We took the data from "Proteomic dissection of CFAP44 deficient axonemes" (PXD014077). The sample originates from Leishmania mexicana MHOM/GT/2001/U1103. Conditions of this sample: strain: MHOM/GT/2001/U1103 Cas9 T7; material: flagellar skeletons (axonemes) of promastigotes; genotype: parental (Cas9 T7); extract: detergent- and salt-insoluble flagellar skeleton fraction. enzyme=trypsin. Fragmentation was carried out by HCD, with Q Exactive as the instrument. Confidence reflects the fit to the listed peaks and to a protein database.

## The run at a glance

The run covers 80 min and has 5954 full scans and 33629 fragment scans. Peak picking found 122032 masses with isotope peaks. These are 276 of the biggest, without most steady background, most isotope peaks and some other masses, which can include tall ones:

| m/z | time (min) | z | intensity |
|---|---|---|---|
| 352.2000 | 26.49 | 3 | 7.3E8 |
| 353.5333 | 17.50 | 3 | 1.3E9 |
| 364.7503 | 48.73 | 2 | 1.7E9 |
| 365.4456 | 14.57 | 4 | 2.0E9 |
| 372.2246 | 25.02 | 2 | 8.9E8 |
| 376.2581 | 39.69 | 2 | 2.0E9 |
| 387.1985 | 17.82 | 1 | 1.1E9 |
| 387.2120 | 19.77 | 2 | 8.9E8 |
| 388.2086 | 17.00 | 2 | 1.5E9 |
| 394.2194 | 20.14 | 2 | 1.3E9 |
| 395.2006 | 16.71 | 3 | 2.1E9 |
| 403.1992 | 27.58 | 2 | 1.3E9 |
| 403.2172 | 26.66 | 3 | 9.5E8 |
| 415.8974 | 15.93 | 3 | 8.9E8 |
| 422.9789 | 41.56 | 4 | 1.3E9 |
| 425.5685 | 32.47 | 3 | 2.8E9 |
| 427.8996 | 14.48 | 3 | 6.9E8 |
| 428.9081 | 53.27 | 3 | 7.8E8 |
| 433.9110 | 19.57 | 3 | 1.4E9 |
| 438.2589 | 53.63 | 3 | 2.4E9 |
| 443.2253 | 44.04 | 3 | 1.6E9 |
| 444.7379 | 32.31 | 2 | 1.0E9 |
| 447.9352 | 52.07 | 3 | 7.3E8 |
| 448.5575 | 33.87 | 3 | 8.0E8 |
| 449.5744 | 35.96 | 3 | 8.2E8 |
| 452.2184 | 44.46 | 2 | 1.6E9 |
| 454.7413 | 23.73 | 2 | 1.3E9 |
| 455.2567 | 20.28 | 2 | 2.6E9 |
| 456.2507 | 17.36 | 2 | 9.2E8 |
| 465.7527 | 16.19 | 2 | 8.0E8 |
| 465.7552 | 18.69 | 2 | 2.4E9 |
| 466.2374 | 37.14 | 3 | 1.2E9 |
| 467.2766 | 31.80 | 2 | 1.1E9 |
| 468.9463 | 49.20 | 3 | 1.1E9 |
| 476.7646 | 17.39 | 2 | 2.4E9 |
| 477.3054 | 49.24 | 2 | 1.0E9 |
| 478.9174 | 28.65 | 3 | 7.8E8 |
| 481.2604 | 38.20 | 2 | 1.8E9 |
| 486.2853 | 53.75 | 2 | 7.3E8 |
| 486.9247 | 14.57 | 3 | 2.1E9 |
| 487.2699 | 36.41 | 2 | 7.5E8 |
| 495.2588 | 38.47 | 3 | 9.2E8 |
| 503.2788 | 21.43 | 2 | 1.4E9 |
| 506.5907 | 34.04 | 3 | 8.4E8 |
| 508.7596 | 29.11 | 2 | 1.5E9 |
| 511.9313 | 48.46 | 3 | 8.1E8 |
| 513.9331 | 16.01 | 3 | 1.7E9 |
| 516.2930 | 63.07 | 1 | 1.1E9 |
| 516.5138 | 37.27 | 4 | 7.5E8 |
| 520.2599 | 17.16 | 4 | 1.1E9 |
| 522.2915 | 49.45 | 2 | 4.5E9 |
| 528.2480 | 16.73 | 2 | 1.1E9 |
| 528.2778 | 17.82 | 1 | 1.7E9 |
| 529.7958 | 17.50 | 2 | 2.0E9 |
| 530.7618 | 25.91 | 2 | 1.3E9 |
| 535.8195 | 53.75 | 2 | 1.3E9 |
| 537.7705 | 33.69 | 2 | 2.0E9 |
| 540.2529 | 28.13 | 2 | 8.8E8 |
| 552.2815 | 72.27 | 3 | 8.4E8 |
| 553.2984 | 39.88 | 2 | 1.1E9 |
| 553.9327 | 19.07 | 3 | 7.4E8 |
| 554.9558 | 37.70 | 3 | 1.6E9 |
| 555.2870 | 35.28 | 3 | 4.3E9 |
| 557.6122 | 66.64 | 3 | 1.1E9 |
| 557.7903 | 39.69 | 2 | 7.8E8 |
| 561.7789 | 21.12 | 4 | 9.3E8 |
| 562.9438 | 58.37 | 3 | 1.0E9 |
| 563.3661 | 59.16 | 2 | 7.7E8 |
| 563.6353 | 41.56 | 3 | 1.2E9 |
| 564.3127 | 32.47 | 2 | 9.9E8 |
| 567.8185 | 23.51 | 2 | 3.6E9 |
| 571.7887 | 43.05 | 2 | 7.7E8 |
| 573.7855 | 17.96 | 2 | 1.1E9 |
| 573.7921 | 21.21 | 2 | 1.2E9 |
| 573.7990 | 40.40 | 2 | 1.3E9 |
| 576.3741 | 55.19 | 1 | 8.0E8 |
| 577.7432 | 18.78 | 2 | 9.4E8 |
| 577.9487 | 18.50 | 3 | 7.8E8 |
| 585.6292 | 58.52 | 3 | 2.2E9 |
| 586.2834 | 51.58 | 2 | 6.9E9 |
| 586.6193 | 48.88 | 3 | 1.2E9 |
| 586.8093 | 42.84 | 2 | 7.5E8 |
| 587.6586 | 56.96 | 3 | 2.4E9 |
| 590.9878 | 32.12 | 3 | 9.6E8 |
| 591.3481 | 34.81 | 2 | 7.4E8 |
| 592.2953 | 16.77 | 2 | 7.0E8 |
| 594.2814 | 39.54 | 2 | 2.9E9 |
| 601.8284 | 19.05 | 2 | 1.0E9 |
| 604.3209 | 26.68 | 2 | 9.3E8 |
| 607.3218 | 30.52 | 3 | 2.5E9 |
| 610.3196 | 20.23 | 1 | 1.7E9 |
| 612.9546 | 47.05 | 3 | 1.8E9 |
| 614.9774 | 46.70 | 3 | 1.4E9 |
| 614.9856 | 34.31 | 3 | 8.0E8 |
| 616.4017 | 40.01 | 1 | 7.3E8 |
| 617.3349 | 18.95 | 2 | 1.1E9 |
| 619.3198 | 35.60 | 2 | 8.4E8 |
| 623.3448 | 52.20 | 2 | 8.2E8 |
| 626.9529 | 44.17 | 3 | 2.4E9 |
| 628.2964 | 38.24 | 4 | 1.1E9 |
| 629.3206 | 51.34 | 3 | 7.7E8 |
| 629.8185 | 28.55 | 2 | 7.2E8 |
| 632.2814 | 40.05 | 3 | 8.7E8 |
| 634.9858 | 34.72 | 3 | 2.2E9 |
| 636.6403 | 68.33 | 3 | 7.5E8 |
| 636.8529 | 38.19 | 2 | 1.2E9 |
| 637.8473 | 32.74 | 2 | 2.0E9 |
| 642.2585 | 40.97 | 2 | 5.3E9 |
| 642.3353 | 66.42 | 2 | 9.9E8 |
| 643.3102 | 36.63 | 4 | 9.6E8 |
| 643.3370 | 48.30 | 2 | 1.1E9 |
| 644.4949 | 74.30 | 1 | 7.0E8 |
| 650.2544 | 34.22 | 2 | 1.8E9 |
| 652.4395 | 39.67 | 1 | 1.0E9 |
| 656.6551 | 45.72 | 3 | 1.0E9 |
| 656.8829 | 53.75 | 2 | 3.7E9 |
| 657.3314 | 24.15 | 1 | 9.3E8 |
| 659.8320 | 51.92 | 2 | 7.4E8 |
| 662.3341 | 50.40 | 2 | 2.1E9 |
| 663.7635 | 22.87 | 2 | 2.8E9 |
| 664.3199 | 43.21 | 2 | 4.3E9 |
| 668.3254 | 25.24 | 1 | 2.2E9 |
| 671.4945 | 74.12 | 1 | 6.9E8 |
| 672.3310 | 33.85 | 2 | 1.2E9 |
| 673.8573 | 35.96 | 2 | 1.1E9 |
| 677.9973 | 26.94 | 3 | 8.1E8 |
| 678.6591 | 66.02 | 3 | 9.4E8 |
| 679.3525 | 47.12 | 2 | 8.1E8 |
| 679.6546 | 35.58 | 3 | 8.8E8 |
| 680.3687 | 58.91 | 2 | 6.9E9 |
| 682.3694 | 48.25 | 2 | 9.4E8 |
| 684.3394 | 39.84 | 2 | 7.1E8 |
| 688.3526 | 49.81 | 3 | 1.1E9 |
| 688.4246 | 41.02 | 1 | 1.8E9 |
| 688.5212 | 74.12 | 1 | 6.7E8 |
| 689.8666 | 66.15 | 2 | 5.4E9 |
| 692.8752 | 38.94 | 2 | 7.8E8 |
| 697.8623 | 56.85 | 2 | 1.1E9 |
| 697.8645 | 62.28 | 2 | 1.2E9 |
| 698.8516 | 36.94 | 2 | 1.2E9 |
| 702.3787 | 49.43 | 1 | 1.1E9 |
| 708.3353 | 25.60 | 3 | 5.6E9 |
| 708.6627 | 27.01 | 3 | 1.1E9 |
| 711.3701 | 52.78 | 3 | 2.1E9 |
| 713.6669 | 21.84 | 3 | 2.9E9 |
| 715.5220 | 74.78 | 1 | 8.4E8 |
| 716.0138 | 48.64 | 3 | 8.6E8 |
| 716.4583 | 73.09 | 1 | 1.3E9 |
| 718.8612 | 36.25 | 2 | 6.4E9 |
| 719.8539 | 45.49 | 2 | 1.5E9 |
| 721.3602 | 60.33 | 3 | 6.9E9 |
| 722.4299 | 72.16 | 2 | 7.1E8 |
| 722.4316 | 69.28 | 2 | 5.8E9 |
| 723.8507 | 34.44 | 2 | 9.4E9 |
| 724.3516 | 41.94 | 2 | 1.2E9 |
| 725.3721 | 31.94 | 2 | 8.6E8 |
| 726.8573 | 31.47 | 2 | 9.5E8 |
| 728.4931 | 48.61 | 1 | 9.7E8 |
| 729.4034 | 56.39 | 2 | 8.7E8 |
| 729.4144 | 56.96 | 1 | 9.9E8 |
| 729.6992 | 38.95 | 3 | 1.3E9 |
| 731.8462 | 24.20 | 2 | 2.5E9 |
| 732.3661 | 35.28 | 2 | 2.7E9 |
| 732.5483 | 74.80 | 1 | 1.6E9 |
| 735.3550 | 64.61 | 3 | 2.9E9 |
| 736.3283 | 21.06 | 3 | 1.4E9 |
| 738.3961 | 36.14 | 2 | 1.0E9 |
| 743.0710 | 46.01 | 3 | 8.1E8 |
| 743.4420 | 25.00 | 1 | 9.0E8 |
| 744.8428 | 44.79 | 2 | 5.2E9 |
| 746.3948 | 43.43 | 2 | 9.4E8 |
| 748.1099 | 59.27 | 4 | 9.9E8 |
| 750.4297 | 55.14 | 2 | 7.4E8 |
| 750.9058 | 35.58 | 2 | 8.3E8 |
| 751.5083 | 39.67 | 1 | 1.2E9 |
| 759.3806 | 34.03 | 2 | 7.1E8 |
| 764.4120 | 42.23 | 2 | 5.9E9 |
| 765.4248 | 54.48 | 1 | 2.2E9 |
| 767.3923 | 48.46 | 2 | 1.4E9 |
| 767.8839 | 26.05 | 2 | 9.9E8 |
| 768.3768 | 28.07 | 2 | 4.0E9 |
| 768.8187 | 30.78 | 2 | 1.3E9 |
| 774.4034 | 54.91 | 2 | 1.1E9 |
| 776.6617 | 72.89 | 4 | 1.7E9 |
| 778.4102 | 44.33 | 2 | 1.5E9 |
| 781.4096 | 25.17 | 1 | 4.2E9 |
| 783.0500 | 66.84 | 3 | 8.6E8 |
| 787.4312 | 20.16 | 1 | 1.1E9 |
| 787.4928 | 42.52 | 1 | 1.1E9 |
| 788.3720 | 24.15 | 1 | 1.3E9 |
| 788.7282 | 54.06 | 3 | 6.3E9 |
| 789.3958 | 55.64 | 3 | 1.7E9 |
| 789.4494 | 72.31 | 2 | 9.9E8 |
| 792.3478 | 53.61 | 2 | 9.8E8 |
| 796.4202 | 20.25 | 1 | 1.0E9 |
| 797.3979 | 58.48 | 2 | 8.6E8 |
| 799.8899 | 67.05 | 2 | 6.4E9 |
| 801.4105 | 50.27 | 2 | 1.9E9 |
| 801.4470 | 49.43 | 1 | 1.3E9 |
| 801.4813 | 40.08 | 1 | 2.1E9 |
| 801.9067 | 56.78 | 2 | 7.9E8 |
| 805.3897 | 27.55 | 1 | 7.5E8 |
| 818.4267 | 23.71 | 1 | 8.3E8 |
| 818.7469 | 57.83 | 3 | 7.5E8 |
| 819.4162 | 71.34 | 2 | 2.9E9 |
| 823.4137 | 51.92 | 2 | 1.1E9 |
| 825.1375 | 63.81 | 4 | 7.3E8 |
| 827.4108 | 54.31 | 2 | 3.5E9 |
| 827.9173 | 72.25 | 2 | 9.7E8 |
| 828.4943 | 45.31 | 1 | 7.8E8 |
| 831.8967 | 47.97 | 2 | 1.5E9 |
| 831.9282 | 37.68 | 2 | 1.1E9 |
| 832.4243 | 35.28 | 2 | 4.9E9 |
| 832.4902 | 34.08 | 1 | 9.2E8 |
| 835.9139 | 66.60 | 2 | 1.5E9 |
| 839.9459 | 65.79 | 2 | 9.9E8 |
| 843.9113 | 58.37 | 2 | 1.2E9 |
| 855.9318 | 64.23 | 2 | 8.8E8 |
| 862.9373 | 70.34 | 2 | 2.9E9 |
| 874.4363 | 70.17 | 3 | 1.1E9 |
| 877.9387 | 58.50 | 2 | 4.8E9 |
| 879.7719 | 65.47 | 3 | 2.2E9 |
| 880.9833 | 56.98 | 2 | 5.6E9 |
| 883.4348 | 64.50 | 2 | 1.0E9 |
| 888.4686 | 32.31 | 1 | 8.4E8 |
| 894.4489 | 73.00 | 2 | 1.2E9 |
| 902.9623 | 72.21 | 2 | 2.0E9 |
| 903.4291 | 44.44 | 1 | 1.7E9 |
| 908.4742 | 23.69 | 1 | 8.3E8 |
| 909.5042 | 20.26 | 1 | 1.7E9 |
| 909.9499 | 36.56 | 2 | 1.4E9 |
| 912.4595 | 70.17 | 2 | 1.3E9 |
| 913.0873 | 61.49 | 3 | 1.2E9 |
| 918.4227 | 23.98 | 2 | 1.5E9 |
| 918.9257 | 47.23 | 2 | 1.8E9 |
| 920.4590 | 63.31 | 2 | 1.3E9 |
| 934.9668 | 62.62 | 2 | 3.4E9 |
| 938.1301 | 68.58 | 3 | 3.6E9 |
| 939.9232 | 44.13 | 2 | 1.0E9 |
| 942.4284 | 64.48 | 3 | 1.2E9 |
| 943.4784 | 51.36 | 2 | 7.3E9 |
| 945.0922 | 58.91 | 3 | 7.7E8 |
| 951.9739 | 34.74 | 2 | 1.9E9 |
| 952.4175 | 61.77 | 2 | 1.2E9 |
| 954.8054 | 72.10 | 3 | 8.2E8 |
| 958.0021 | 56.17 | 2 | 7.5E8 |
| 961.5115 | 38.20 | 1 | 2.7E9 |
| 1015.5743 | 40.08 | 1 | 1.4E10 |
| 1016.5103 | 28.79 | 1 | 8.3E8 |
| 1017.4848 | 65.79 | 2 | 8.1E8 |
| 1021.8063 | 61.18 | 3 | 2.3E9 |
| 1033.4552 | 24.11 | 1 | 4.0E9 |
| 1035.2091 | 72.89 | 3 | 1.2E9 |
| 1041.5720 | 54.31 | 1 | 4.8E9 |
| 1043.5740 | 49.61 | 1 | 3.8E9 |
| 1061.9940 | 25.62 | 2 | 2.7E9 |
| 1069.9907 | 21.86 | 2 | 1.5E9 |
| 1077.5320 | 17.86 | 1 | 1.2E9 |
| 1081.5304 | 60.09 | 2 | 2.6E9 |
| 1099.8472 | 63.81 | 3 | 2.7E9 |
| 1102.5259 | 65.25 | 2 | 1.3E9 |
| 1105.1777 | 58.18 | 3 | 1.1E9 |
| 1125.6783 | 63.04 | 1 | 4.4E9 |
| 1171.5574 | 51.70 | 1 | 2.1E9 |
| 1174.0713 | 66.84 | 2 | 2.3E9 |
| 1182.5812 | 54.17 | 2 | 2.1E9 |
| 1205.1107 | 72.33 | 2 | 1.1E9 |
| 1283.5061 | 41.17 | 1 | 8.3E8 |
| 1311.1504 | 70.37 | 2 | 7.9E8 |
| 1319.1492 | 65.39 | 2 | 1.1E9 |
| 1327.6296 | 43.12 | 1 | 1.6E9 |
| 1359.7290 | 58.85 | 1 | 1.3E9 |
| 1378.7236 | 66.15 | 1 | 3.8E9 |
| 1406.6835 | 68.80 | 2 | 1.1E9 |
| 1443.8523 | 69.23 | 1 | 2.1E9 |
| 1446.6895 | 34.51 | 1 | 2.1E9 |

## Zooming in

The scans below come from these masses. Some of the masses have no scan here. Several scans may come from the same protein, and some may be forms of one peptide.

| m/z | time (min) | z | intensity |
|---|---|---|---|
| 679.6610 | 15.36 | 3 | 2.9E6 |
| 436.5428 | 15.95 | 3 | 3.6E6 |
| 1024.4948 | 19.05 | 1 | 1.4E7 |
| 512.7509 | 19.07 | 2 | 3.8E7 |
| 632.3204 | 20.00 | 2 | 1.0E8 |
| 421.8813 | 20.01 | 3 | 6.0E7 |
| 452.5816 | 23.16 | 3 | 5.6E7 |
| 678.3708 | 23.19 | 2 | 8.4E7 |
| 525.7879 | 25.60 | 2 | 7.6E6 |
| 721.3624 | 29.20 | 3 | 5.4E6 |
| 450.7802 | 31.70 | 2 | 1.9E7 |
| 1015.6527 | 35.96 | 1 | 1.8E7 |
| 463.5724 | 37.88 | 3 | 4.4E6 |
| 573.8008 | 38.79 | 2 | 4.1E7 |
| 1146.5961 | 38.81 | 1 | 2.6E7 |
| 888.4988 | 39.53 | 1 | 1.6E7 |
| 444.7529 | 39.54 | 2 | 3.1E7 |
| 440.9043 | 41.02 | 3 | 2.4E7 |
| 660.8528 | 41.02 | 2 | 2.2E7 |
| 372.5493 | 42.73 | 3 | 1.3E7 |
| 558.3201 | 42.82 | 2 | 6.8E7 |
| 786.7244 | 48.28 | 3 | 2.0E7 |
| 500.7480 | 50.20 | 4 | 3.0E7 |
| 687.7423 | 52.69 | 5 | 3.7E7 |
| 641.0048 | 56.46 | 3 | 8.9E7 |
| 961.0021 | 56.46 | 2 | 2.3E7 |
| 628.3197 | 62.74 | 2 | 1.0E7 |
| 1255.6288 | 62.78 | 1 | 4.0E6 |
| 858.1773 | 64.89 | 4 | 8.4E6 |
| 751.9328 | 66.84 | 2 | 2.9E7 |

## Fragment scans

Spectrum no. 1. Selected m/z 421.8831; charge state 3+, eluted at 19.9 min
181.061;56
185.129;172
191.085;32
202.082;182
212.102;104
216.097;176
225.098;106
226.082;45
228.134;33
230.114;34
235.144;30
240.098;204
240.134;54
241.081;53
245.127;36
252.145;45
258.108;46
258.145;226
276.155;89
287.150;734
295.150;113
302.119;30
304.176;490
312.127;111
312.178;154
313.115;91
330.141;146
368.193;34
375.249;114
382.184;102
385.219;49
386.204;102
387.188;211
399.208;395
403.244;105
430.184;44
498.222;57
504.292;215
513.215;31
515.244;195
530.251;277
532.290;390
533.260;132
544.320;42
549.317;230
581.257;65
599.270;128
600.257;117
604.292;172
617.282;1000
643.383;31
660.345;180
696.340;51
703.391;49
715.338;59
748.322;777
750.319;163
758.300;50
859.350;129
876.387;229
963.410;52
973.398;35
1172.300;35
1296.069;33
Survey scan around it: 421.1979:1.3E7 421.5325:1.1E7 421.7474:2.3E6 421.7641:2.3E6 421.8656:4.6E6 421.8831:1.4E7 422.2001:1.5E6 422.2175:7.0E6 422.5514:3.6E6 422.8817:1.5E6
Assigned peaks:
- 276.155: y2 +EK
- 533.260: y4 +EQ
- 604.292: y5 +A
- 304.176: b2 +FR
- 403.244: b3 +V
- 532.290: b4 +E
- 660.345: b5 +Q
- 258.145: y2-18
- 386.204: y3-18
- 387.188: y3-17
- 515.244: y4-18
- 287.150: b2-17
- 375.249: a3
- 504.292: a4
- 385.219: int. RVE
Best candidate: FRVEQAEQEK (99%)
Probably mixed in: AINSQMSMSHR (3+, m/z 421.20): b2 185.129, y2 312.178, y3 399.208, y4 530.251, y5 617.282, y6 748.322, y8 963.410

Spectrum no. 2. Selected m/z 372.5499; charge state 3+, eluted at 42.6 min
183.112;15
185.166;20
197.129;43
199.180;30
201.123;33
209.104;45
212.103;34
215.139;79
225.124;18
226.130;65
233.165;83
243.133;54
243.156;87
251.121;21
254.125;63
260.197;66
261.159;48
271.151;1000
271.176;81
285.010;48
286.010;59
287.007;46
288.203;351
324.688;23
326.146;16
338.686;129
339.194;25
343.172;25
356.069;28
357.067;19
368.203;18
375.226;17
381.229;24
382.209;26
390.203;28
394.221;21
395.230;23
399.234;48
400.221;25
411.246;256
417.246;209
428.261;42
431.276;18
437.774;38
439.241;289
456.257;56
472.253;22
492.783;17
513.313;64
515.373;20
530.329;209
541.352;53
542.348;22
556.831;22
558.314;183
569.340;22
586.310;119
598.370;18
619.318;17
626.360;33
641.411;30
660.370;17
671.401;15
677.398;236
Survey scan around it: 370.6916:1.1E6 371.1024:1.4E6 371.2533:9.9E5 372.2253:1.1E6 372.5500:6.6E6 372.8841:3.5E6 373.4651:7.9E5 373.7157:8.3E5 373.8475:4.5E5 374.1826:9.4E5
Assigned peaks:
- 288.203: y2 +LR
- 417.246: y3 +E
- 530.329: y4 +L
- 677.398: y5 +F
- 271.151: b2 +RN
- 368.203: b3 +P
- 439.241: b4 +A
- 586.310: b5 +F
- 271.176: y2-17
- 399.234: y3-18
- 400.221: y3-17
- 660.370: y5-17
- 254.125: b2-17
- 243.156: a2
- 411.246: a4
- 558.314: a5
- 212.103: int. NP
- 215.139: int. LE-28
- 225.124: int. LE-18
- 233.165: int. FL-28
- 243.133: int. LE
- 261.159: int. FL
- 390.203: int. FLE
Best candidate: RNPAFLELR (99%)

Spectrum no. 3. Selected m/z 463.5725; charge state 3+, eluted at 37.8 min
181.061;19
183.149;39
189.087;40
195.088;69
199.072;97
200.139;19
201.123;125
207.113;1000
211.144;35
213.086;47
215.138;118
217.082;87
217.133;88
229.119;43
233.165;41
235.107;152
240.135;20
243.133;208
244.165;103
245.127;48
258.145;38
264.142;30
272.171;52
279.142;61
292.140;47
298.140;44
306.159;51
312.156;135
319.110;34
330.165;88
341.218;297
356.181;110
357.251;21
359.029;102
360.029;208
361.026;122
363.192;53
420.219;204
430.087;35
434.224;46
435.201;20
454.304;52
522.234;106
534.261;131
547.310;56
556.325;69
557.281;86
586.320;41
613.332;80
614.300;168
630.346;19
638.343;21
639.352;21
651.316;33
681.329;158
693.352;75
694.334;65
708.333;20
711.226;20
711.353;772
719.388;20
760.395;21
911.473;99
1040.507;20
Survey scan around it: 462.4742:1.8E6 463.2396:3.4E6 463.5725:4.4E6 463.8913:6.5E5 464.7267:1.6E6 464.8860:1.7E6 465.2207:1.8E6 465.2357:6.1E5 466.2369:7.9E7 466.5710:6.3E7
Assigned peaks:
- 420.219: y4
- 557.281: y5 +H
- 279.142: y5^2+
- 614.300: y6 +G
- 711.353: y7 +P
- 356.181: y7^2+
- 911.473: y9 +SL
- 1040.507: y10 +E
- 434.224: y12^3+ +FI
- 235.107: b2 +SF
- 245.127: y2-17
- 694.334: y7-17
- 207.113: a2
- 183.149: int. LP-28
- 189.087: int. TS
- 195.088: int. GH
- 199.072: int. ES-18
- 201.123: int. SL
- 211.144: int. LP
- 215.138: int. IE-28
- 217.082: int. ES
- 243.133: int. IE
- 292.140: int. PGH
- 312.156: int. IES-18
- 330.165: int. IES
Best candidate: SFIESLPGHGTSR picked at isotope +1 (99%)

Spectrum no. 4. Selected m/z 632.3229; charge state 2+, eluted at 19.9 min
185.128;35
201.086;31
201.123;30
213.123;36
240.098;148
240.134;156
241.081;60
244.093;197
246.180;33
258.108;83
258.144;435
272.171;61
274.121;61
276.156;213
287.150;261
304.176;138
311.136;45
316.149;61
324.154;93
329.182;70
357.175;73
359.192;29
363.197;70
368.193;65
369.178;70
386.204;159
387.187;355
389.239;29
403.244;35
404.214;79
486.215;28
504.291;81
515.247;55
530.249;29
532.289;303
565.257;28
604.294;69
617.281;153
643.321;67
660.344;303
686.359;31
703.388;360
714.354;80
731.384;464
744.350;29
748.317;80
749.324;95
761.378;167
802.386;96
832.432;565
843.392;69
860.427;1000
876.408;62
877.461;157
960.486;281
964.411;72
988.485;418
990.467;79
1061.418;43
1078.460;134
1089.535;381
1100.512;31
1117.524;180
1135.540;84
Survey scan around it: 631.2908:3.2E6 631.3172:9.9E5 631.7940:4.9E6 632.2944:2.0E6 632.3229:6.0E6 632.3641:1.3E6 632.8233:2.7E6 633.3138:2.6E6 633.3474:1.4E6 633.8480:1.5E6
Same neutral mass as scan 1, in a different charge state and at about the same time. Shared peaks include scan 1's b2, b3, b4, b5, y2 and y5.
Assigned peaks:
- 276.156: y2 +EK
- 404.214: y3 +Q
- 604.294: y5 +AE
- 304.176: b2 +FR
- 403.244: b3 +V
- 532.289: b4 +E
- 660.344: b5 +Q
- 731.384: b6 +A
- 860.427: b7 +E
- 988.485: b8 +Q
- 1117.524: b9 +E
- 258.144: y2-18
- 386.204: y3-18
- 387.187: y3-17
- 515.247: y4-18
- 287.150: b2-17
- 643.321: b5-17
- 714.354: b6-17
- 843.392: b7-17
- 1100.512: b9-17
- 504.291: a4
- 703.388: a6
- 832.432: a7
- 960.486: a8
- 1089.535: a9
- 201.086: int. AE
- 240.098: int. EQ-18
- 258.108: int. EQ
- 357.175: int. VEQ
Best candidate: FRVEQAEQEK (99%)

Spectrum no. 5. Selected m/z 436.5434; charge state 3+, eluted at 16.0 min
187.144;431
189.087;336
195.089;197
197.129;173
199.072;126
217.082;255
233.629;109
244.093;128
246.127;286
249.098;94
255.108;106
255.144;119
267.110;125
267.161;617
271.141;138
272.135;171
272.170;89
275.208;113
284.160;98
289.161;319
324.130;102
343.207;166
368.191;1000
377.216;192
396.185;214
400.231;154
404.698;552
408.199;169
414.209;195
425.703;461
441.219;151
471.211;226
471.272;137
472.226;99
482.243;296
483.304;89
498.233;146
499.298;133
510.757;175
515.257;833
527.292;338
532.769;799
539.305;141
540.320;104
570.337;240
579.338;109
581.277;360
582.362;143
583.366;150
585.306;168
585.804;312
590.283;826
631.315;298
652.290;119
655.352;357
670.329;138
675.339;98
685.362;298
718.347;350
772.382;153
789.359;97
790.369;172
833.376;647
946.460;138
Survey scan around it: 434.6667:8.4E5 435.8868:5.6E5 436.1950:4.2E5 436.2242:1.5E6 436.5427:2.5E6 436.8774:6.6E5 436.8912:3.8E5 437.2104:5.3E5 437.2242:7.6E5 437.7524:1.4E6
Assigned peaks:
- 377.216: y3 +TTR
- 267.161: y4^2+ +R
- 368.191: y6^2+ +SD
- 425.703: y7^2+ +D
- 482.243: y8^2+ +L
- 532.769: y9^2+ +T
- 590.283: y10^2+ +D
- 244.093: b3 +GAD
- 631.315: y5-17
- 718.347: y6-17
- 833.376: y7-17
- 946.460: y8-17
- 581.277: y10-18^2+
Best candidate: GADTLDSDRTTR (99%)
Probably mixed in: QRELITQHER (3+, m/z 437.24): b3 414.209, y3 441.219, b4 527.292, y5 670.329

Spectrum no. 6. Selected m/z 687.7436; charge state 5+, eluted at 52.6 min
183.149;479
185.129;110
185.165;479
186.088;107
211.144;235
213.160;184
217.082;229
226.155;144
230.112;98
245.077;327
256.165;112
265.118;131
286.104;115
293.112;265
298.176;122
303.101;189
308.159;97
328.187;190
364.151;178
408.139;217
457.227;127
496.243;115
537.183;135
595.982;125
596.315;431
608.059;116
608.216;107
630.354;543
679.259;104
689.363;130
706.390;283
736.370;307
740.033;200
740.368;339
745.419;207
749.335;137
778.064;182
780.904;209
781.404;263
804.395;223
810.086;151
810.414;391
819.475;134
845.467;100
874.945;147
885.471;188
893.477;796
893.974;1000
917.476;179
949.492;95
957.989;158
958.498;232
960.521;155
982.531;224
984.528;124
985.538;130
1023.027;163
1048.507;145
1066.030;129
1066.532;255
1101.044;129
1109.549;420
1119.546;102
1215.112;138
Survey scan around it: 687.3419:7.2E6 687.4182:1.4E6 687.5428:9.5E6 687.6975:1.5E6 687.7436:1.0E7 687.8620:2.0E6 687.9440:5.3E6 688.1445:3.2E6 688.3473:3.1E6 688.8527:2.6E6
Assigned peaks: nothing assigned
Best candidate: no reliable match

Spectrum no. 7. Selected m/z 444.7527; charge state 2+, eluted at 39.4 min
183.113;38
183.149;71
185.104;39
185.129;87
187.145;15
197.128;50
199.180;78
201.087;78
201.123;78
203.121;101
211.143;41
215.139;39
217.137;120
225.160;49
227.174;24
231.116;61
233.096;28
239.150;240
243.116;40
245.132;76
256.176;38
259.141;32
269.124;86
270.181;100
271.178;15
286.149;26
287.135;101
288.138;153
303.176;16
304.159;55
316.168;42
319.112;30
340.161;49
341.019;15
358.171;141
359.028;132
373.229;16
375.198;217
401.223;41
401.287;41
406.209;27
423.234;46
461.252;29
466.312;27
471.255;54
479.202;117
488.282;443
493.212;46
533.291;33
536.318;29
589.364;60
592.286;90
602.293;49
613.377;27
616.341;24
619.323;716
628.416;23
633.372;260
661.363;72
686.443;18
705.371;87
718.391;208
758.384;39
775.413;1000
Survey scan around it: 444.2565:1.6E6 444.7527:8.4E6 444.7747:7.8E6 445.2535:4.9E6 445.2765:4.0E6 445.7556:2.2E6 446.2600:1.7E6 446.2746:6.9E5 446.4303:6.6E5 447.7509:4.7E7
Assigned peaks:
- 304.159: y2 +ER
- 375.198: y3 +A
- 488.282: y4 +L
- 619.323: y5 +M
- 718.391: y6 +V
- 775.413: y7 +G
- 270.181: b3 +IGV
- 401.223: b4 +M
- 286.149: y2-18
- 287.135: y2-17
- 358.171: y3-17
- 471.255: y4-17
- 602.293: y5-17
- 758.384: y7-17
- 373.229: a4
- 185.129: int. LA
- 201.087: int. AE
- 203.121: int. VM-28
- 217.137: int. ML-28
- 231.116: int. VM
- 245.132: int. ML
- 288.138: int. GVM
- 316.168: int. MLA
Best candidate: IGVMLAER (99%)

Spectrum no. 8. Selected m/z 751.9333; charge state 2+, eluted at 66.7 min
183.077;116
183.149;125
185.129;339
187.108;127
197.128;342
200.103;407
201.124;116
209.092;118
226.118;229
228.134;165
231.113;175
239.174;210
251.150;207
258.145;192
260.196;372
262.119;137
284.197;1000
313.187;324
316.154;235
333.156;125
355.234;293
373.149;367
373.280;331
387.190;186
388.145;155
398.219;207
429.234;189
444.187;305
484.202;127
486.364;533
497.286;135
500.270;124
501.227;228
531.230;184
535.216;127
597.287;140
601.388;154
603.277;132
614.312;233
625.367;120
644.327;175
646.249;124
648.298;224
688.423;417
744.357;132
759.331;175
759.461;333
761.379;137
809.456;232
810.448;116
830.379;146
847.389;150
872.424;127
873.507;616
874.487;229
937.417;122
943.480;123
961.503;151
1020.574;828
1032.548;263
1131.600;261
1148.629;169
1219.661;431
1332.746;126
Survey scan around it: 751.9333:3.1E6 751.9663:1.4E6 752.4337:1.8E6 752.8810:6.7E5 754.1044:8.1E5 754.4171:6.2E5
Assigned peaks:
- 260.196: y2 +IK
- 373.280: y3 +L
- 486.364: y4 +L
- 601.388: y5 +D
- 688.423: y6 +S
- 759.461: y7 +A
- 873.507: y8 +N
- 1020.574: y9 +F
- 1148.629: y10 +Q
- 1219.661: y11 +A
- 1332.746: y12 +I
- 284.197: b3 +AVI
- 355.234: b4 +A
- 1131.600: y10-17
- 313.187: int. IAQ
- 333.156: int. FNA
- 387.190: int. ASDL
- 388.145: int. NASD
- 429.234: int. SDLL
Best candidate: AVIAQFNASDLLIK (99%)

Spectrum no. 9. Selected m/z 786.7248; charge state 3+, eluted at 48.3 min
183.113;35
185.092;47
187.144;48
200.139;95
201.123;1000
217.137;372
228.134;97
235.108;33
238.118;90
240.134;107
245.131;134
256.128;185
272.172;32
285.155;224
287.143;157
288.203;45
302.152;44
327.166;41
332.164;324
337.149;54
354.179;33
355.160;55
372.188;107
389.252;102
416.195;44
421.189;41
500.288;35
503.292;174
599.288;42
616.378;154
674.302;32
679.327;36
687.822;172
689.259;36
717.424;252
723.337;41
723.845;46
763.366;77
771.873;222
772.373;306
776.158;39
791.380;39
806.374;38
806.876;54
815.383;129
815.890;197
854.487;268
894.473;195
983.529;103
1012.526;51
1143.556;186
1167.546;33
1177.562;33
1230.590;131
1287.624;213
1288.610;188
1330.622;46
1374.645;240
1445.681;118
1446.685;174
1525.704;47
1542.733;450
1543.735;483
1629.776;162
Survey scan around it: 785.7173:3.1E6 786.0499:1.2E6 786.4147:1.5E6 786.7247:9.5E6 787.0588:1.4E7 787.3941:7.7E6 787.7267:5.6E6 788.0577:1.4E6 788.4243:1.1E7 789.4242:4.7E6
Assigned peaks:
- 288.203: y2 +LR
- 389.252: y3 +T
- 503.292: y4 +N
- 616.378: y5 +L
- 717.424: y6 +T
- 854.487: y7 +H
- 983.529: y8 +E
- 1143.556: y9 +C[+57.0215]
- 1230.590: y10 +S
- 1287.624: y11 +G
- 1374.645: y12 +S
- 687.822: y12^2+
- 1445.681: y13 +A
- 723.337: y13^2+
- 1542.733: y14 +P
- 771.873: y14^2+
- 1629.776: y15 +S
- 815.383: y15^2+
- 201.123: b2 +TV
- 332.164: b3 +M
- 1525.704: y14-17
- 763.366: y14-17^2+
- 806.374: y15-18^2+
- 806.876: y15-17^2+
- 183.113: b2-18
- 599.288: b6-17
- 185.092: int. SP
- 200.139: int. NI-28
- 217.137: int. MI-28
- 228.134: int. NI
- 238.118: int. SPA-18
- 245.131: int. MI
- 256.128: int. SPA
- 285.155: int. IGN
- 302.152: int. MIG
- 372.188: int. GNIS
- 416.195: int. MIGN
- 723.845: y13^2+ iso1
- 772.373: y14^2+ iso1
- 815.890: y15^2+ iso1
- 1446.685: y13 iso1
- 1543.735: y14 iso1
Best candidate: TVMIGNISPASGSC[+57.0215]EHTLNTLR (99%)

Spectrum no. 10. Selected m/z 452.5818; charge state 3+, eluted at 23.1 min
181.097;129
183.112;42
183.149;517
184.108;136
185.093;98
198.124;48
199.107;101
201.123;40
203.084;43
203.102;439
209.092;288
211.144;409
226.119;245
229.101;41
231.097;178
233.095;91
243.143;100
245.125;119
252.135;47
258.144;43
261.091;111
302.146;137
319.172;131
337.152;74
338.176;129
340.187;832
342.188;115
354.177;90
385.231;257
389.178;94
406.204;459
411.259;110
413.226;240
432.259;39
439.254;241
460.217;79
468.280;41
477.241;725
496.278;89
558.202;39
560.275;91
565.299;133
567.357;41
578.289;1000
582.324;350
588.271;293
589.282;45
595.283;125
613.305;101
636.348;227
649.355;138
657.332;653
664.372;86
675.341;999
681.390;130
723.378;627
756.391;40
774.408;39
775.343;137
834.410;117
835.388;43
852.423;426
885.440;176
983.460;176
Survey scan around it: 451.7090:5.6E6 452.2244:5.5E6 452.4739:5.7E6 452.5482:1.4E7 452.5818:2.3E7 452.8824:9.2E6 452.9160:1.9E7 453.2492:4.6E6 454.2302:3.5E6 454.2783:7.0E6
Assigned peaks:
- 319.172: y3 +GSR
- 406.204: y4 +S
- 477.241: y5 +A
- 578.289: y6 +T
- 675.341: y7 +P
- 338.176: y7^2+
- 774.408: y8 +V
- 243.143: b2 +NK
- 582.324: b5 +PIE
- 681.390: b6 +V
- 245.125: y2-17
- 302.146: y3-17
- 389.178: y4-17
- 460.217: y5-17
- 560.275: y6-18
- 657.332: y7-18
- 885.440: y9-18
- 226.119: b2-17
- 565.299: b5-17
- 664.372: b6-17
- 181.097: int. PT-18
- 183.149: int. PI-28
- 199.107: int. PT
- 211.144: int. PI
- 340.187: int. PIE
- 439.254: int. PIEV
- 468.280: int. KPIE
Best candidate: NKPIEVPTASGSR (99%)
Probably mixed in: TEAAMESGFREK (3+, m/z 452.55): b2 231.097, y3 432.259, y5 636.348, y6 723.378, y7 852.423, y8 983.460

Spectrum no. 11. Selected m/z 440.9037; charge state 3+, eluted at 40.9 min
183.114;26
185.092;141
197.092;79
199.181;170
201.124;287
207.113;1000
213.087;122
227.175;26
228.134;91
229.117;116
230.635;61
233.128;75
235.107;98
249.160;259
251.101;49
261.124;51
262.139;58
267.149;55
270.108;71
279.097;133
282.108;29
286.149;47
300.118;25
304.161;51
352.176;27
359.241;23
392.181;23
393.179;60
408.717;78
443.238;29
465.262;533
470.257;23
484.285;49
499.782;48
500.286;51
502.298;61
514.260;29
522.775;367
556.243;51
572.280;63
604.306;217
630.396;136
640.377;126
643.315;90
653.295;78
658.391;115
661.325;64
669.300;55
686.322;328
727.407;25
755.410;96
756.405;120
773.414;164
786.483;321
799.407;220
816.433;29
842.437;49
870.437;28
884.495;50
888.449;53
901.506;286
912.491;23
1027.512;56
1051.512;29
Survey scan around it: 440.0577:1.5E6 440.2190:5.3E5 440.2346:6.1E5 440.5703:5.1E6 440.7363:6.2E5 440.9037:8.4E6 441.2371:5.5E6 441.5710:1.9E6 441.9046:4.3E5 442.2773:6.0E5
Assigned peaks:
- 304.161: y2 +ER
- 230.635: y3^2+ +R
- 352.176: y5^2+ +NE
- 816.433: y6 +L
- 408.717: y6^2+
- 465.262: y7^2+ +L
- 522.775: y8^2+ +D
- 604.306: y9^2+ +Y
- 392.181: b3 +LYD
- 286.149: y2-18
- 443.238: y3-17
- 572.280: y4-17
- 686.322: y5-17
- 799.407: y6-17
- 912.491: y7-17
- 1027.512: y8-17
- 514.260: y8-17^2+
- 249.160: a2
- 470.257: int. LLNE
Best candidate: LYDLLNERER (99%)

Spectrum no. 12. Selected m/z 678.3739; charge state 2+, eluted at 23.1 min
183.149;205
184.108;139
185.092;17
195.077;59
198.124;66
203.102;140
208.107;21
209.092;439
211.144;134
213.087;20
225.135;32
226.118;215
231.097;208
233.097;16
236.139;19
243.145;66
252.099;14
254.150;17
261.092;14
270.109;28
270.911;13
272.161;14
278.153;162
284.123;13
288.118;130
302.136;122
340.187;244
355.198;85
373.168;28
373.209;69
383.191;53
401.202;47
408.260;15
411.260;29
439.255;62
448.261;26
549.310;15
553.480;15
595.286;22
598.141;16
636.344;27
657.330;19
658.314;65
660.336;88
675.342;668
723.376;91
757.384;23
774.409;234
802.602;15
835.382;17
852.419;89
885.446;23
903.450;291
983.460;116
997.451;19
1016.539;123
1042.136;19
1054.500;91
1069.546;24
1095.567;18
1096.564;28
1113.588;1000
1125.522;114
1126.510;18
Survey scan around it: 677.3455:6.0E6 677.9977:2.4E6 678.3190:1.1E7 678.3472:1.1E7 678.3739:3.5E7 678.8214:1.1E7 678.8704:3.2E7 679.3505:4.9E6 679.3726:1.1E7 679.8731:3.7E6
Same neutral mass as scan 10, at another charge and at about the same time. Shared peaks include that scan's b2, y7 and y8.
Assigned peaks:
- 675.342: y7
- 774.409: y8 +V
- 903.450: y9 +E
- 1016.539: y10 +I
- 1113.588: y11 +P
- 243.145: b2 +NK
- 657.330: y7-18
- 658.314: y7-17
- 757.384: y8-17
- 885.446: y9-18
- 1096.564: y11-17
- 225.135: b2-18
- 226.118: b2-17
- 183.149: int. PI-28
- 211.144: int. PI
- 340.187: int. PIE
- 439.255: int. PIEV
Best candidate: NKPIEVPTASGSR (90%)
Probably mixed in: TEAAMESGFREK (2+, m/z 678.32): b2 231.097, b3 302.136, y5 636.344, y6 723.376, y7 852.419, y8 983.460, y9 1054.500

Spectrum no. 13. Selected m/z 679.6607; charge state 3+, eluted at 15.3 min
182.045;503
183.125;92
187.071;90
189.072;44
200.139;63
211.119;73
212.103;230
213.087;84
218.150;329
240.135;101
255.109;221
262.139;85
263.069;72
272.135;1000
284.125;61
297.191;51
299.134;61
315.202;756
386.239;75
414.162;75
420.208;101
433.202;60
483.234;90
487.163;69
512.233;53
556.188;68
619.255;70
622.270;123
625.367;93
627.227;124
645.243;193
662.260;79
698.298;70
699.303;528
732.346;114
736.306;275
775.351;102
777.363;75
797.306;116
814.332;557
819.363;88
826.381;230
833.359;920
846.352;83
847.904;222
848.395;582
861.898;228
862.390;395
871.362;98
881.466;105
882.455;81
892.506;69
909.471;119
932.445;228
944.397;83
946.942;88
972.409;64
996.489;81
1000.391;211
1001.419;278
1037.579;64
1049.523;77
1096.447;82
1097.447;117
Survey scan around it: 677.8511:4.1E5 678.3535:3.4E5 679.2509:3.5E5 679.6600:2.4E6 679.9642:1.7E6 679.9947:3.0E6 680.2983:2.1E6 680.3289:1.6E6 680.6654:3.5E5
Assigned peaks:
- 218.150: y2 +AK
- 315.202: y3 +P
- 386.239: y4 +A
- 625.367: y7 +PAA
- 1037.579: y11
- 272.135: b2 +RD
- 483.234: b4 +PN
- 699.303: b6 +TD
- 814.332: b7 +D
- 871.362: b8 +G
- 1000.391: b9 +E
- 826.381: b16^2+
- 861.898: b17^2+ +A
- 200.139: y2-18
- 297.191: y3-18
- 932.445: y19-17^2+
- 255.109: b2-17
- 284.125: b5-17^2+
- 797.306: b7-17
- 1096.447: b10-18
- 698.298: b13-17^2+
- 187.071: int. GE
- 212.103: int. PN
- 213.087: int. DP
- 240.135: int. PAA
Best candidate: RDPNTDDGENAARPAAAPAK (99%)

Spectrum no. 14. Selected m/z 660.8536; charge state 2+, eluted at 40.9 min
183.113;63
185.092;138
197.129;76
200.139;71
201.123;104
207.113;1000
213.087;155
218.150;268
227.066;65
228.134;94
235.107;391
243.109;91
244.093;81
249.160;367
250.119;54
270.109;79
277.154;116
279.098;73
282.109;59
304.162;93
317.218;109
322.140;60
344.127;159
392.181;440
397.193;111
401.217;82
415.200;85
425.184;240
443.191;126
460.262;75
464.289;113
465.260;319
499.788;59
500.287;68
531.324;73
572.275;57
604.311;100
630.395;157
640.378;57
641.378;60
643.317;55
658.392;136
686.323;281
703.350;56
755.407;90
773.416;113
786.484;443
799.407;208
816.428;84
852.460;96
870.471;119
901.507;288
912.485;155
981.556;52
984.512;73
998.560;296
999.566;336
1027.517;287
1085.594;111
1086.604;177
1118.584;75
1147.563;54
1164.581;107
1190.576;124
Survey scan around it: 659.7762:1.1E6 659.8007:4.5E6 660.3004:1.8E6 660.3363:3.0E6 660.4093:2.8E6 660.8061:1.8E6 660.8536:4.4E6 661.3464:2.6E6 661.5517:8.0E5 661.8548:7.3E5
The same neutral mass as scan 11, in a different charge state and at about the same time. Shared peaks include scan 11's b3, y2, y6, y7^2+ and y9^2+.
Assigned peaks:
- 304.162: y2 +ER
- 460.262: y3 +R
- 703.350: y5 +NE
- 816.428: y6 +L
- 465.260: y7^2+ +L
- 604.311: y9^2+ +YD
- 277.154: b2 +LY
- 392.181: b3 +D
- 572.275: y4-17
- 686.323: y5-17
- 799.407: y6-17
- 912.485: y7-17
- 1027.517: y8-17
- 1190.576: y9-17
- 249.160: a2
Best candidate: LYDLLNERER (90%)

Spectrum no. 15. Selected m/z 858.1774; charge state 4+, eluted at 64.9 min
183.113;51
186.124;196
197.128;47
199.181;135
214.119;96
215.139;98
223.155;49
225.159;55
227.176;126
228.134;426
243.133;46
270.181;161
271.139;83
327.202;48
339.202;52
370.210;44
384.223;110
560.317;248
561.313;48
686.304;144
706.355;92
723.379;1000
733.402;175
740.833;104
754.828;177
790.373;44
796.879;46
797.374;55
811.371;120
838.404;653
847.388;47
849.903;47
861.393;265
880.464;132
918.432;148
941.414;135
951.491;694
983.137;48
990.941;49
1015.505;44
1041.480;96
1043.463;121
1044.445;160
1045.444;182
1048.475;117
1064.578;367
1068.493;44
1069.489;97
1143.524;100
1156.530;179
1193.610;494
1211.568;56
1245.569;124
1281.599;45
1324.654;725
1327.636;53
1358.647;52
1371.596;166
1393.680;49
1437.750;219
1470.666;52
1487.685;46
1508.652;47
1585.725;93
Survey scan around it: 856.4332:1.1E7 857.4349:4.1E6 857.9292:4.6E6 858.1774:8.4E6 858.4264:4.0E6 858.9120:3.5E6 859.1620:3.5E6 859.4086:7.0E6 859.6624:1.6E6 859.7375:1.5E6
Assigned peaks:
- 560.317: y5
- 723.379: y6 +Y
- 838.404: y7 +D
- 951.491: y8 +I
- 1064.578: y9 +I
- 1193.610: y10 +E
- 1324.654: y11 +M
- 1437.750: y12 +L
- 1015.505: y26^3+
- 270.181: b3 +GVI
- 384.223: b4 +N
- 186.124: y3-18^2+
- 706.355: y6-17
- 918.432: b17-18^2+
- 197.128: int. LT-18
- 199.181: int. II-28
- 214.119: int. NV
- 215.139: int. LT
- 227.176: int. II
- 228.134: int. IN
- 243.133: int. EI
- 327.202: int. VIN
Best candidate: GVINVC[+57.0215]GLTEHRVDSTDHLMEIIDYGNTIR picked at isotope +2 (90%)

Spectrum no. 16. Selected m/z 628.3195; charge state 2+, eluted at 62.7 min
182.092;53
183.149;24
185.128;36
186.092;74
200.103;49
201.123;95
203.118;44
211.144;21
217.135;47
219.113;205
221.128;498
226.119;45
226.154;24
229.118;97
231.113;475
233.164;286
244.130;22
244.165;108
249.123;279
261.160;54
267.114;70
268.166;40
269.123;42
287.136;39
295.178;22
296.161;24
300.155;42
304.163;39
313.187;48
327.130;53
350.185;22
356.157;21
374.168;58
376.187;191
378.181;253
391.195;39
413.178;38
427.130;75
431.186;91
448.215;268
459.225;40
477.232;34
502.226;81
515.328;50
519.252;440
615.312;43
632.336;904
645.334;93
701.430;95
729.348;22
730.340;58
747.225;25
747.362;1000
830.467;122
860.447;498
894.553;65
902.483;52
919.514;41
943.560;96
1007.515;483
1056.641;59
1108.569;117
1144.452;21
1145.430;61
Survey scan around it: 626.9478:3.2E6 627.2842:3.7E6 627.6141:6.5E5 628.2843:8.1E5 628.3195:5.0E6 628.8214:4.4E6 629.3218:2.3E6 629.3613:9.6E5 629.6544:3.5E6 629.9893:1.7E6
Assigned peaks:
- 304.163: y2 +ER
- 391.195: y3 +S
- 448.215: y4 +G
- 519.252: y5 +A
- 632.336: y6 +L
- 747.362: y7 +D
- 860.447: y8 +I
- 1007.515: y9 +F
- 1108.569: y10 +T
- 249.123: b2 +FT
- 287.136: y2-17
- 374.168: y3-17
- 431.186: y4-17
- 502.226: y5-17
- 615.312: y6-17
- 729.348: y7-18
- 730.340: y7-17
- 231.113: b2-18
- 378.181: b3-18
- 221.128: a2
- 185.128: int. LA
- 201.123: int. ID-28
- 229.118: int. ID
- 233.164: int. FI-28
- 261.160: int. FI
- 300.155: int. DLA
- 376.187: int. FID
- 477.232: int. TFID
Best candidate: FTFIDLAGSER (99%)

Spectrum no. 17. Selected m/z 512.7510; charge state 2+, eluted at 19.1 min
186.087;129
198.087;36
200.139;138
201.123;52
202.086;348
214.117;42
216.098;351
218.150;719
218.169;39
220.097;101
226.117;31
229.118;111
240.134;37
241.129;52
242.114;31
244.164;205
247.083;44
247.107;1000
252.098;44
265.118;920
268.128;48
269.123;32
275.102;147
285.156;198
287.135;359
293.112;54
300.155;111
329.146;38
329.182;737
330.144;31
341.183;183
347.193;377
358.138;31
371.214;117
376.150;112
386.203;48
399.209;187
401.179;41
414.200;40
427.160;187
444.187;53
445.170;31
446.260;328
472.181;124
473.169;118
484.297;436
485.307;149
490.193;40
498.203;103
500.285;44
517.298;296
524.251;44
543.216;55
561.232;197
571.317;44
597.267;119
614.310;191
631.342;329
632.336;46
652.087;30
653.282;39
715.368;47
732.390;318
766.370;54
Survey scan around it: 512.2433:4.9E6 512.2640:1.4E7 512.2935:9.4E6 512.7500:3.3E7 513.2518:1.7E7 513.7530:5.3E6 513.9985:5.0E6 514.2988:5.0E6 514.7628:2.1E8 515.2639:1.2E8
Assigned peaks:
- 218.150: y2 +AK
- 347.193: y3 +E
- 446.260: y4 +V
- 517.298: y5 +A
- 631.342: y6 +N
- 732.390: y7 +T
- 293.112: b2 +EY
- 200.139: y2-18
- 201.123: y2-17
- 329.182: y3-18
- 614.310: y6-17
- 715.368: y7-17
- 275.102: b2-18
- 376.150: b3-18
- 490.193: b4-18
- 561.232: b5-18
- 265.118: a2
- 186.087: int. NA
- 198.087: int. TN-18
- 216.098: int. TN
- 229.118: int. VE
- 269.123: int. TNA-18
- 285.156: int. NAV
- 287.135: int. TNA
- 300.155: int. AVE
- 386.203: int. TNAV
- 414.200: int. NAVE
Best candidate: EYTNAVEAK (99%)

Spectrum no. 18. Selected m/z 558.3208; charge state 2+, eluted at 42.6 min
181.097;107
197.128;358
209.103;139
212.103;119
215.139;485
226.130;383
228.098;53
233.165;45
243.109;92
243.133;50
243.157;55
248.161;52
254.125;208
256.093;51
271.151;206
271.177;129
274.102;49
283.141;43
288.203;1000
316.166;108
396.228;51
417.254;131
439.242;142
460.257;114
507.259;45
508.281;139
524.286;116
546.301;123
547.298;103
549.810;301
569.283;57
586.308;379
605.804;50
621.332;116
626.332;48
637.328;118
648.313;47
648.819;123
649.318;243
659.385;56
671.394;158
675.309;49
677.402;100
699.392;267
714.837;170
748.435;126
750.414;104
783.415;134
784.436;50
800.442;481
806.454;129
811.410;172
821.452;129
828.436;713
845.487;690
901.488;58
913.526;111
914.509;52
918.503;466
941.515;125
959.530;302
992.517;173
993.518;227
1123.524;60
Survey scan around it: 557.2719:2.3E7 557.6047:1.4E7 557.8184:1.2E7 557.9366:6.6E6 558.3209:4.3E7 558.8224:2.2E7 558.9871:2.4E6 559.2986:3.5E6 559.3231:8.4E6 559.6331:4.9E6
Same neutral mass as scan 2, at another charge and at about the same time. The peaks in common include scan 2's b2, b4, b5, y2 and y5.
Assigned peaks:
- 288.203: y2 +LR
- 677.402: y5 +FLE
- 748.435: y6 +A
- 845.487: y7 +P
- 959.530: y8 +N
- 271.151: b2 +RN
- 439.242: b4 +PA
- 586.308: b5 +F
- 699.392: b6 +L
- 828.436: b7 +E
- 941.515: b8 +L
- 271.177: y2-17
- 659.385: y5-18
- 254.125: b2-17
- 569.283: b5-17
- 811.410: b7-17
- 243.157: a2
- 671.394: a6
- 800.442: a7
- 913.526: a8
- 549.810: prec-17^2+
- 212.103: int. NP
- 215.139: int. LE-28
- 243.133: int. LE
- 283.141: int. NPA
- 316.166: int. PAF
Best candidate: RNPAFLELR (99%)

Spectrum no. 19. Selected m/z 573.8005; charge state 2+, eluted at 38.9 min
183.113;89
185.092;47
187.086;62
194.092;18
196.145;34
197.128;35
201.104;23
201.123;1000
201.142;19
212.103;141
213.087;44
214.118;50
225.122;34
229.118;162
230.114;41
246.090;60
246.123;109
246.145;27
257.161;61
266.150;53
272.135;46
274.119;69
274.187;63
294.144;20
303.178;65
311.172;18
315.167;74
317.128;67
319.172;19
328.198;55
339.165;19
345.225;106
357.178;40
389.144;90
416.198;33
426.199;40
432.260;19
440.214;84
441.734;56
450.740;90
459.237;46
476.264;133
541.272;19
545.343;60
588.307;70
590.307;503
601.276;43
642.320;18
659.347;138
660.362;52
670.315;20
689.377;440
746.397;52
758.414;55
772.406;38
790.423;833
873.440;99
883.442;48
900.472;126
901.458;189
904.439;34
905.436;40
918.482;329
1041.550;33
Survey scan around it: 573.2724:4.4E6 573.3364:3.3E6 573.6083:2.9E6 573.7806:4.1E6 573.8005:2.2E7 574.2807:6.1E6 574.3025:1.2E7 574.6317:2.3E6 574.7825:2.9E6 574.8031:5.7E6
Assigned peaks:
- 274.187: y2 +VR
- 345.225: y3 +A
- 476.264: y4 +M
- 590.307: y5 +N
- 689.377: y6 +V
- 790.423: y7 +T
- 918.482: y8 +Q
- 229.118: b2 +DL
- 357.178: b3 +Q
- 257.161: y2-17
- 328.198: y3-17
- 459.237: y4-17
- 772.406: y7-18
- 900.472: y8-18
- 901.458: y8-17
- 450.740: y8-18^2+
- 339.165: b3-18
- 440.214: b4-18
- 201.123: a2
- 212.103: int. QT-18
- 214.118: int. VN
- 230.114: int. QT
- 246.090: int. NM
- 315.167: int. TVN
- 317.128: int. NMA
- 416.198: int. VNMA
Best candidate: DLQTVNMAVR (99%)
Probably mixed in: SWDVAGVEQR (2+, m/z 573.78): b2 274.119, y2 303.178, b3 389.144, y5 588.307, y6 659.347, y7 758.414, y8 873.440

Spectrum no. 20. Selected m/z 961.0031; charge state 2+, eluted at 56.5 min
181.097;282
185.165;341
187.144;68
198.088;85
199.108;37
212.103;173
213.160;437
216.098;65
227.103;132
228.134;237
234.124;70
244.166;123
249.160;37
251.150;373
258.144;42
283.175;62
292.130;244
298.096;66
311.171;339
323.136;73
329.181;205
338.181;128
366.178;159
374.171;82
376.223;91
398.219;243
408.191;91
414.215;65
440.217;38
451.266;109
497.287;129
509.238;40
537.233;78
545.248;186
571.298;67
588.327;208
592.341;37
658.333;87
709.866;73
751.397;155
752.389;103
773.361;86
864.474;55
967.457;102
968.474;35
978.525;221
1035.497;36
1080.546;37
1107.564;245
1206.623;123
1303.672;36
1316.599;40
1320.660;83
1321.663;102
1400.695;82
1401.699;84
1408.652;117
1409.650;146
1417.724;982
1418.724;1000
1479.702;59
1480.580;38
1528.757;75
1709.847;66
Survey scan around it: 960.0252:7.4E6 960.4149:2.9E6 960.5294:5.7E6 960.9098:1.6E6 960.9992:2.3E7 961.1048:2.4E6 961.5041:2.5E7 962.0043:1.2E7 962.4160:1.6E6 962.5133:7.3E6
Assigned peaks:
- 338.181: y2 +YR
- 451.266: y3 +I
- 588.327: y4 +H
- 751.397: y5 +Y
- 864.474: y6 +L
- 978.525: y7 +N
- 1107.564: y8 +E
- 1206.623: y9 +V
- 1320.660: y10 +N
- 1417.724: y11 +P
- 213.160: b2 +VL
- 376.223: b3 +Y
- 571.298: y4-17
- 1400.695: y11-17
- 1528.757: y12-17
- 185.165: a2
- 311.171: int. PNV
- 414.215: int. LYH
- 440.217: int. PNVE
- 1321.663: y10 iso1
- 1401.699: y11-17 iso1
- 1418.724: y11 iso1
Best candidate: VLYQPNVENLYHIYR (99%)

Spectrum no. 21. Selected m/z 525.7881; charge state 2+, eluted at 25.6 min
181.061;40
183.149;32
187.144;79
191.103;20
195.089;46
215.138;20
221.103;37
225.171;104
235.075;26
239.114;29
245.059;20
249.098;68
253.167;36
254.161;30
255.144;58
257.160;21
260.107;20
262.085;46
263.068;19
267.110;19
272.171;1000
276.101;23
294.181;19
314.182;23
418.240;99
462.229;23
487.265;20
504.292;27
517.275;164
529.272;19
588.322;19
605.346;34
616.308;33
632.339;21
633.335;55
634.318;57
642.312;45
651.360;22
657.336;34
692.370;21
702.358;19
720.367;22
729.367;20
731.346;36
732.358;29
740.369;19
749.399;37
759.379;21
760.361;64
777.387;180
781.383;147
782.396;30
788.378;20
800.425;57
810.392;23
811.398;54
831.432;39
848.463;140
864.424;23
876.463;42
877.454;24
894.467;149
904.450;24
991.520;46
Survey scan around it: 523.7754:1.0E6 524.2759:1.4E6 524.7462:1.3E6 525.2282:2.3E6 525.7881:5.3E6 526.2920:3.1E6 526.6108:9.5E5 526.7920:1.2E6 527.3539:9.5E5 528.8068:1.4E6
Assigned peaks:
- 418.240: y4
- 634.318: y6 +SE
- 781.383: y7 +F
- 894.467: y8 +L
- 504.292: b4
- 633.335: b5 +E
- 720.367: b6 +S
- 777.387: b7 +G
- 876.463: b8 +V
- 257.160: y2-17
- 314.182: y3-17
- 529.272: y5-18
- 253.167: b2-17
- 487.265: b4-17
- 616.308: b5-17
- 702.358: b6-18
- 759.379: b7-18
- 760.361: b7-17
- 692.370: a6
- 848.463: a8
- 517.275: prec-17^2+
Best candidate: RLFSESGVR (99%)

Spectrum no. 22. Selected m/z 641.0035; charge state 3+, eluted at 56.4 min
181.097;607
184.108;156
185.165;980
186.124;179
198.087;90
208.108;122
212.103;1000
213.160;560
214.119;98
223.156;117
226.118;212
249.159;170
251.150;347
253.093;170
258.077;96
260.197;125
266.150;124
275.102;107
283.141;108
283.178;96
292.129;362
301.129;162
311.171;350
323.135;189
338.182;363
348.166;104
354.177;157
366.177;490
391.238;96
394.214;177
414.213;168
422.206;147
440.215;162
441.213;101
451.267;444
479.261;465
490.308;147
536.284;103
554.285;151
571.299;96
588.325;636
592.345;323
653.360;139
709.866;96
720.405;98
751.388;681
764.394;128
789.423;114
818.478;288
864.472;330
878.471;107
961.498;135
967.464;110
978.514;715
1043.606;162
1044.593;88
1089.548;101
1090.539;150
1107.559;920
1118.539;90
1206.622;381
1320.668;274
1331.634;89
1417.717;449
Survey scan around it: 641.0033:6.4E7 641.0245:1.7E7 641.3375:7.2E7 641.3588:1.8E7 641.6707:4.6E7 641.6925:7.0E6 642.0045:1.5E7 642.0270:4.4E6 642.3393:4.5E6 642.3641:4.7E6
The same neutral mass as scan 20, in a different charge state and at about the same time. Shared peaks include scan 20's y4, y5, y6, y7, y8, y9, y10 and y11.
Assigned peaks:
- 338.182: y2 +YR
- 451.267: y3 +I
- 588.325: y4 +H
- 751.388: y5 +Y
- 864.472: y6 +L
- 978.514: y7 +N
- 1107.559: y8 +E
- 554.285: y8^2+
- 1206.622: y9 +V
- 1320.668: y10 +N
- 1417.717: y11 +P
- 213.160: b2 +VL
- 571.299: y4-17
- 1089.548: y8-18
- 1090.539: y8-17
- 764.394: y12-18^2+
- 185.165: a2
- 184.108: int. PN-28
- 186.124: int. NV-28
- 212.103: int. PN
- 214.119: int. NV
- 226.118: int. QP
- 292.129: int. YQ
- 301.129: int. YH
- 311.171: int. PNV
- 414.213: int. LYH
- 440.215: int. PNVE
Best candidate: VLYQPNVENLYHIYR (99%)
Probably mixed in: LHDLLQSAPQGASIVMIK (3+, m/z 641.03): b2 251.150, y2 260.197, b3 366.177, y3 391.238, b4 479.261, y4 490.308, b5 592.345, b6 720.405, y8 818.478, b8 878.471

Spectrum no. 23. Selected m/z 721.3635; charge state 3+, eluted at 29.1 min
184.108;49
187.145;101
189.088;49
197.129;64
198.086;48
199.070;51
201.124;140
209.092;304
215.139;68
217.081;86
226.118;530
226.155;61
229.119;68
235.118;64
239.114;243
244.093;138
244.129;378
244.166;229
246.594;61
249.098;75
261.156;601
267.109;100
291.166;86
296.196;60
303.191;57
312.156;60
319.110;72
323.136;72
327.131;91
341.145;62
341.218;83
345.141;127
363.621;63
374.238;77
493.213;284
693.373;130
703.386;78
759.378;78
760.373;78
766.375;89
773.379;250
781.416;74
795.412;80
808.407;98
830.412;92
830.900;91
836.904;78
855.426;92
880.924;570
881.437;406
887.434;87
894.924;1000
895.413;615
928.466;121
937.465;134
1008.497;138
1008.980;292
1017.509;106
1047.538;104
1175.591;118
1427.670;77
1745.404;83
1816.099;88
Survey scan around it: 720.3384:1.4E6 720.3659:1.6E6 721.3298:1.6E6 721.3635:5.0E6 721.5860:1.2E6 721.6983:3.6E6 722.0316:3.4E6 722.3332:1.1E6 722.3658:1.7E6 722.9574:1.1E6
Compared with scan 5, this peptide measures about 854.46 Da heavier. Recurring here: that scan's b3. Moved by the same mass, divided by the ion's charge: scan 5's y6^2+ to 795.412 (y14^2+ here), y10^2+ to 1017.509 (y18^2+ here).
Assigned peaks:
- 261.156: y2 +NK
- 374.238: y3 +I
- 760.373: y7
- 795.412: y14^2+
- 1017.509: y18^2+
- 244.093: b3 +GAD
- 345.141: b4 +T
- 766.375: b14^2+
- 830.412: b16^2+ +GA
- 894.924: b17^2+ +E
- 1008.497: b19^2+ +IN
- 244.129: y2-17
- 1008.980: y18-17^2+
- 327.131: b4-18
Best candidate: GADTLDSDRTTRLEGAEINK (99%)

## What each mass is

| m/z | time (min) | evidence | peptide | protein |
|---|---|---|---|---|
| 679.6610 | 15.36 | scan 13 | RDPNTDDGENAARPAAAPAK | Kinesin-like protein (E9API5) |
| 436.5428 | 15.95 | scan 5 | GADTLDSDRTTR | Kinesin-like protein (E9API5) |
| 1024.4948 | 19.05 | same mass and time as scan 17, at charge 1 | EYTNAVEAK | Prohibitin (E9B5P5) |
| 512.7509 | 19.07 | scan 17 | EYTNAVEAK | Prohibitin (E9B5P5) |
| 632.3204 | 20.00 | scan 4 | FRVEQAEQEK | Prohibitin (E9B5P5) |
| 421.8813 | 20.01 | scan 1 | FRVEQAEQEK | Prohibitin (E9B5P5) |
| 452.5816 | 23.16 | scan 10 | NKPIEVPTASGSR | Prohibitin (E9B5P5) |
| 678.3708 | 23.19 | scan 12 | NKPIEVPTASGSR | Prohibitin (E9B5P5) |
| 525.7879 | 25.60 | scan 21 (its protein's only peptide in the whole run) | RLFSESGVR | Alpha N-terminal protein methyltransferase 1 (E9B0L0) (rests on one peptide) |
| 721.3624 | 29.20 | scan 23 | GADTLDSDRTTRLEGAEINK | Kinesin-like protein (E9API5) |
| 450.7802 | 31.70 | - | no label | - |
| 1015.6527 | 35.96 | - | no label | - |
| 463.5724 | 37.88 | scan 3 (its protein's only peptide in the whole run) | SFIESLPGHGTSR picked at isotope +1 | Alpha N-terminal protein methyltransferase 1 (E9B0L0) (rests on one peptide) |
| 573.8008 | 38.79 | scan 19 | DLQTVNMAVR | Prohibitin (E9B5P5) |
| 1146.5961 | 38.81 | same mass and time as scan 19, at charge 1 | DLQTVNMAVR | Prohibitin (E9B5P5) |
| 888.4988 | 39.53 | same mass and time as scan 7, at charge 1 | IGVMLAER | Prohibitin (E9B5P5) |
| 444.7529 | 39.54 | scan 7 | IGVMLAER | Prohibitin (E9B5P5) |
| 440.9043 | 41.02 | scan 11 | LYDLLNERER | Kinesin-like protein (E9API5) |
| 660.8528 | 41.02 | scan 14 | LYDLLNERER | Kinesin-like protein (E9API5) |
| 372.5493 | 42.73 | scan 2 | RNPAFLELR | Prohibitin (E9B5P5) |
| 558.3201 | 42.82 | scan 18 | RNPAFLELR | Prohibitin (E9B5P5) |
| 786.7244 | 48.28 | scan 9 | TVMIGNISPASGSC[+57.0215]EHTLNTLR | Kinesin-like protein (E9API5) |
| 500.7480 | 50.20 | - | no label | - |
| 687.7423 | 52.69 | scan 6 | no label | - |
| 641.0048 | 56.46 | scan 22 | VLYQPNVENLYHIYR | Prohibitin (E9B5P5) |
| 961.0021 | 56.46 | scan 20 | VLYQPNVENLYHIYR | Prohibitin (E9B5P5) |
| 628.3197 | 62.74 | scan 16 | FTFIDLAGSER | Kinesin-like protein (E9API5) |
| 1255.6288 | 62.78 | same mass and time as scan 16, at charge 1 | FTFIDLAGSER | Kinesin-like protein (E9API5) |
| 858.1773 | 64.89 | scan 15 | GVINVC[+57.0215]GLTEHRVDSTDHLMEIIDYGNTIR picked at isotope +2 | Kinesin-like protein (E9API5) |
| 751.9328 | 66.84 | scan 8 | AVIAQFNASDLLIK | Prohibitin (E9B5P5) |

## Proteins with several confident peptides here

- Scans 1, 2, 4, 7, 8, 10, 12, 17, 18, 19, 20 and 22: 8 peptides of Prohibitin (LMXM_34_0070, E9B5P5). These scans cover residues 83-120, 141-154, 162-169, 190-198, 210-219 and 242-250 of its 292 residues.
- Scans 3 and 21: 2 peptides of Alpha N-terminal protein methyltransferase 1 (LMXM_29_0810, E9B0L0). These scans cover residues 80-92 and 219-227 of its 250 residues.
- Scans 5, 9, 11, 13, 14, 15, 16 and 23: 7 peptides of Kinesin-like protein (LMXM_13_1610, E9API5). These scans cover residues 139-158, 334-343, 352-381, 414-444 and 484-505 of its 724 residues.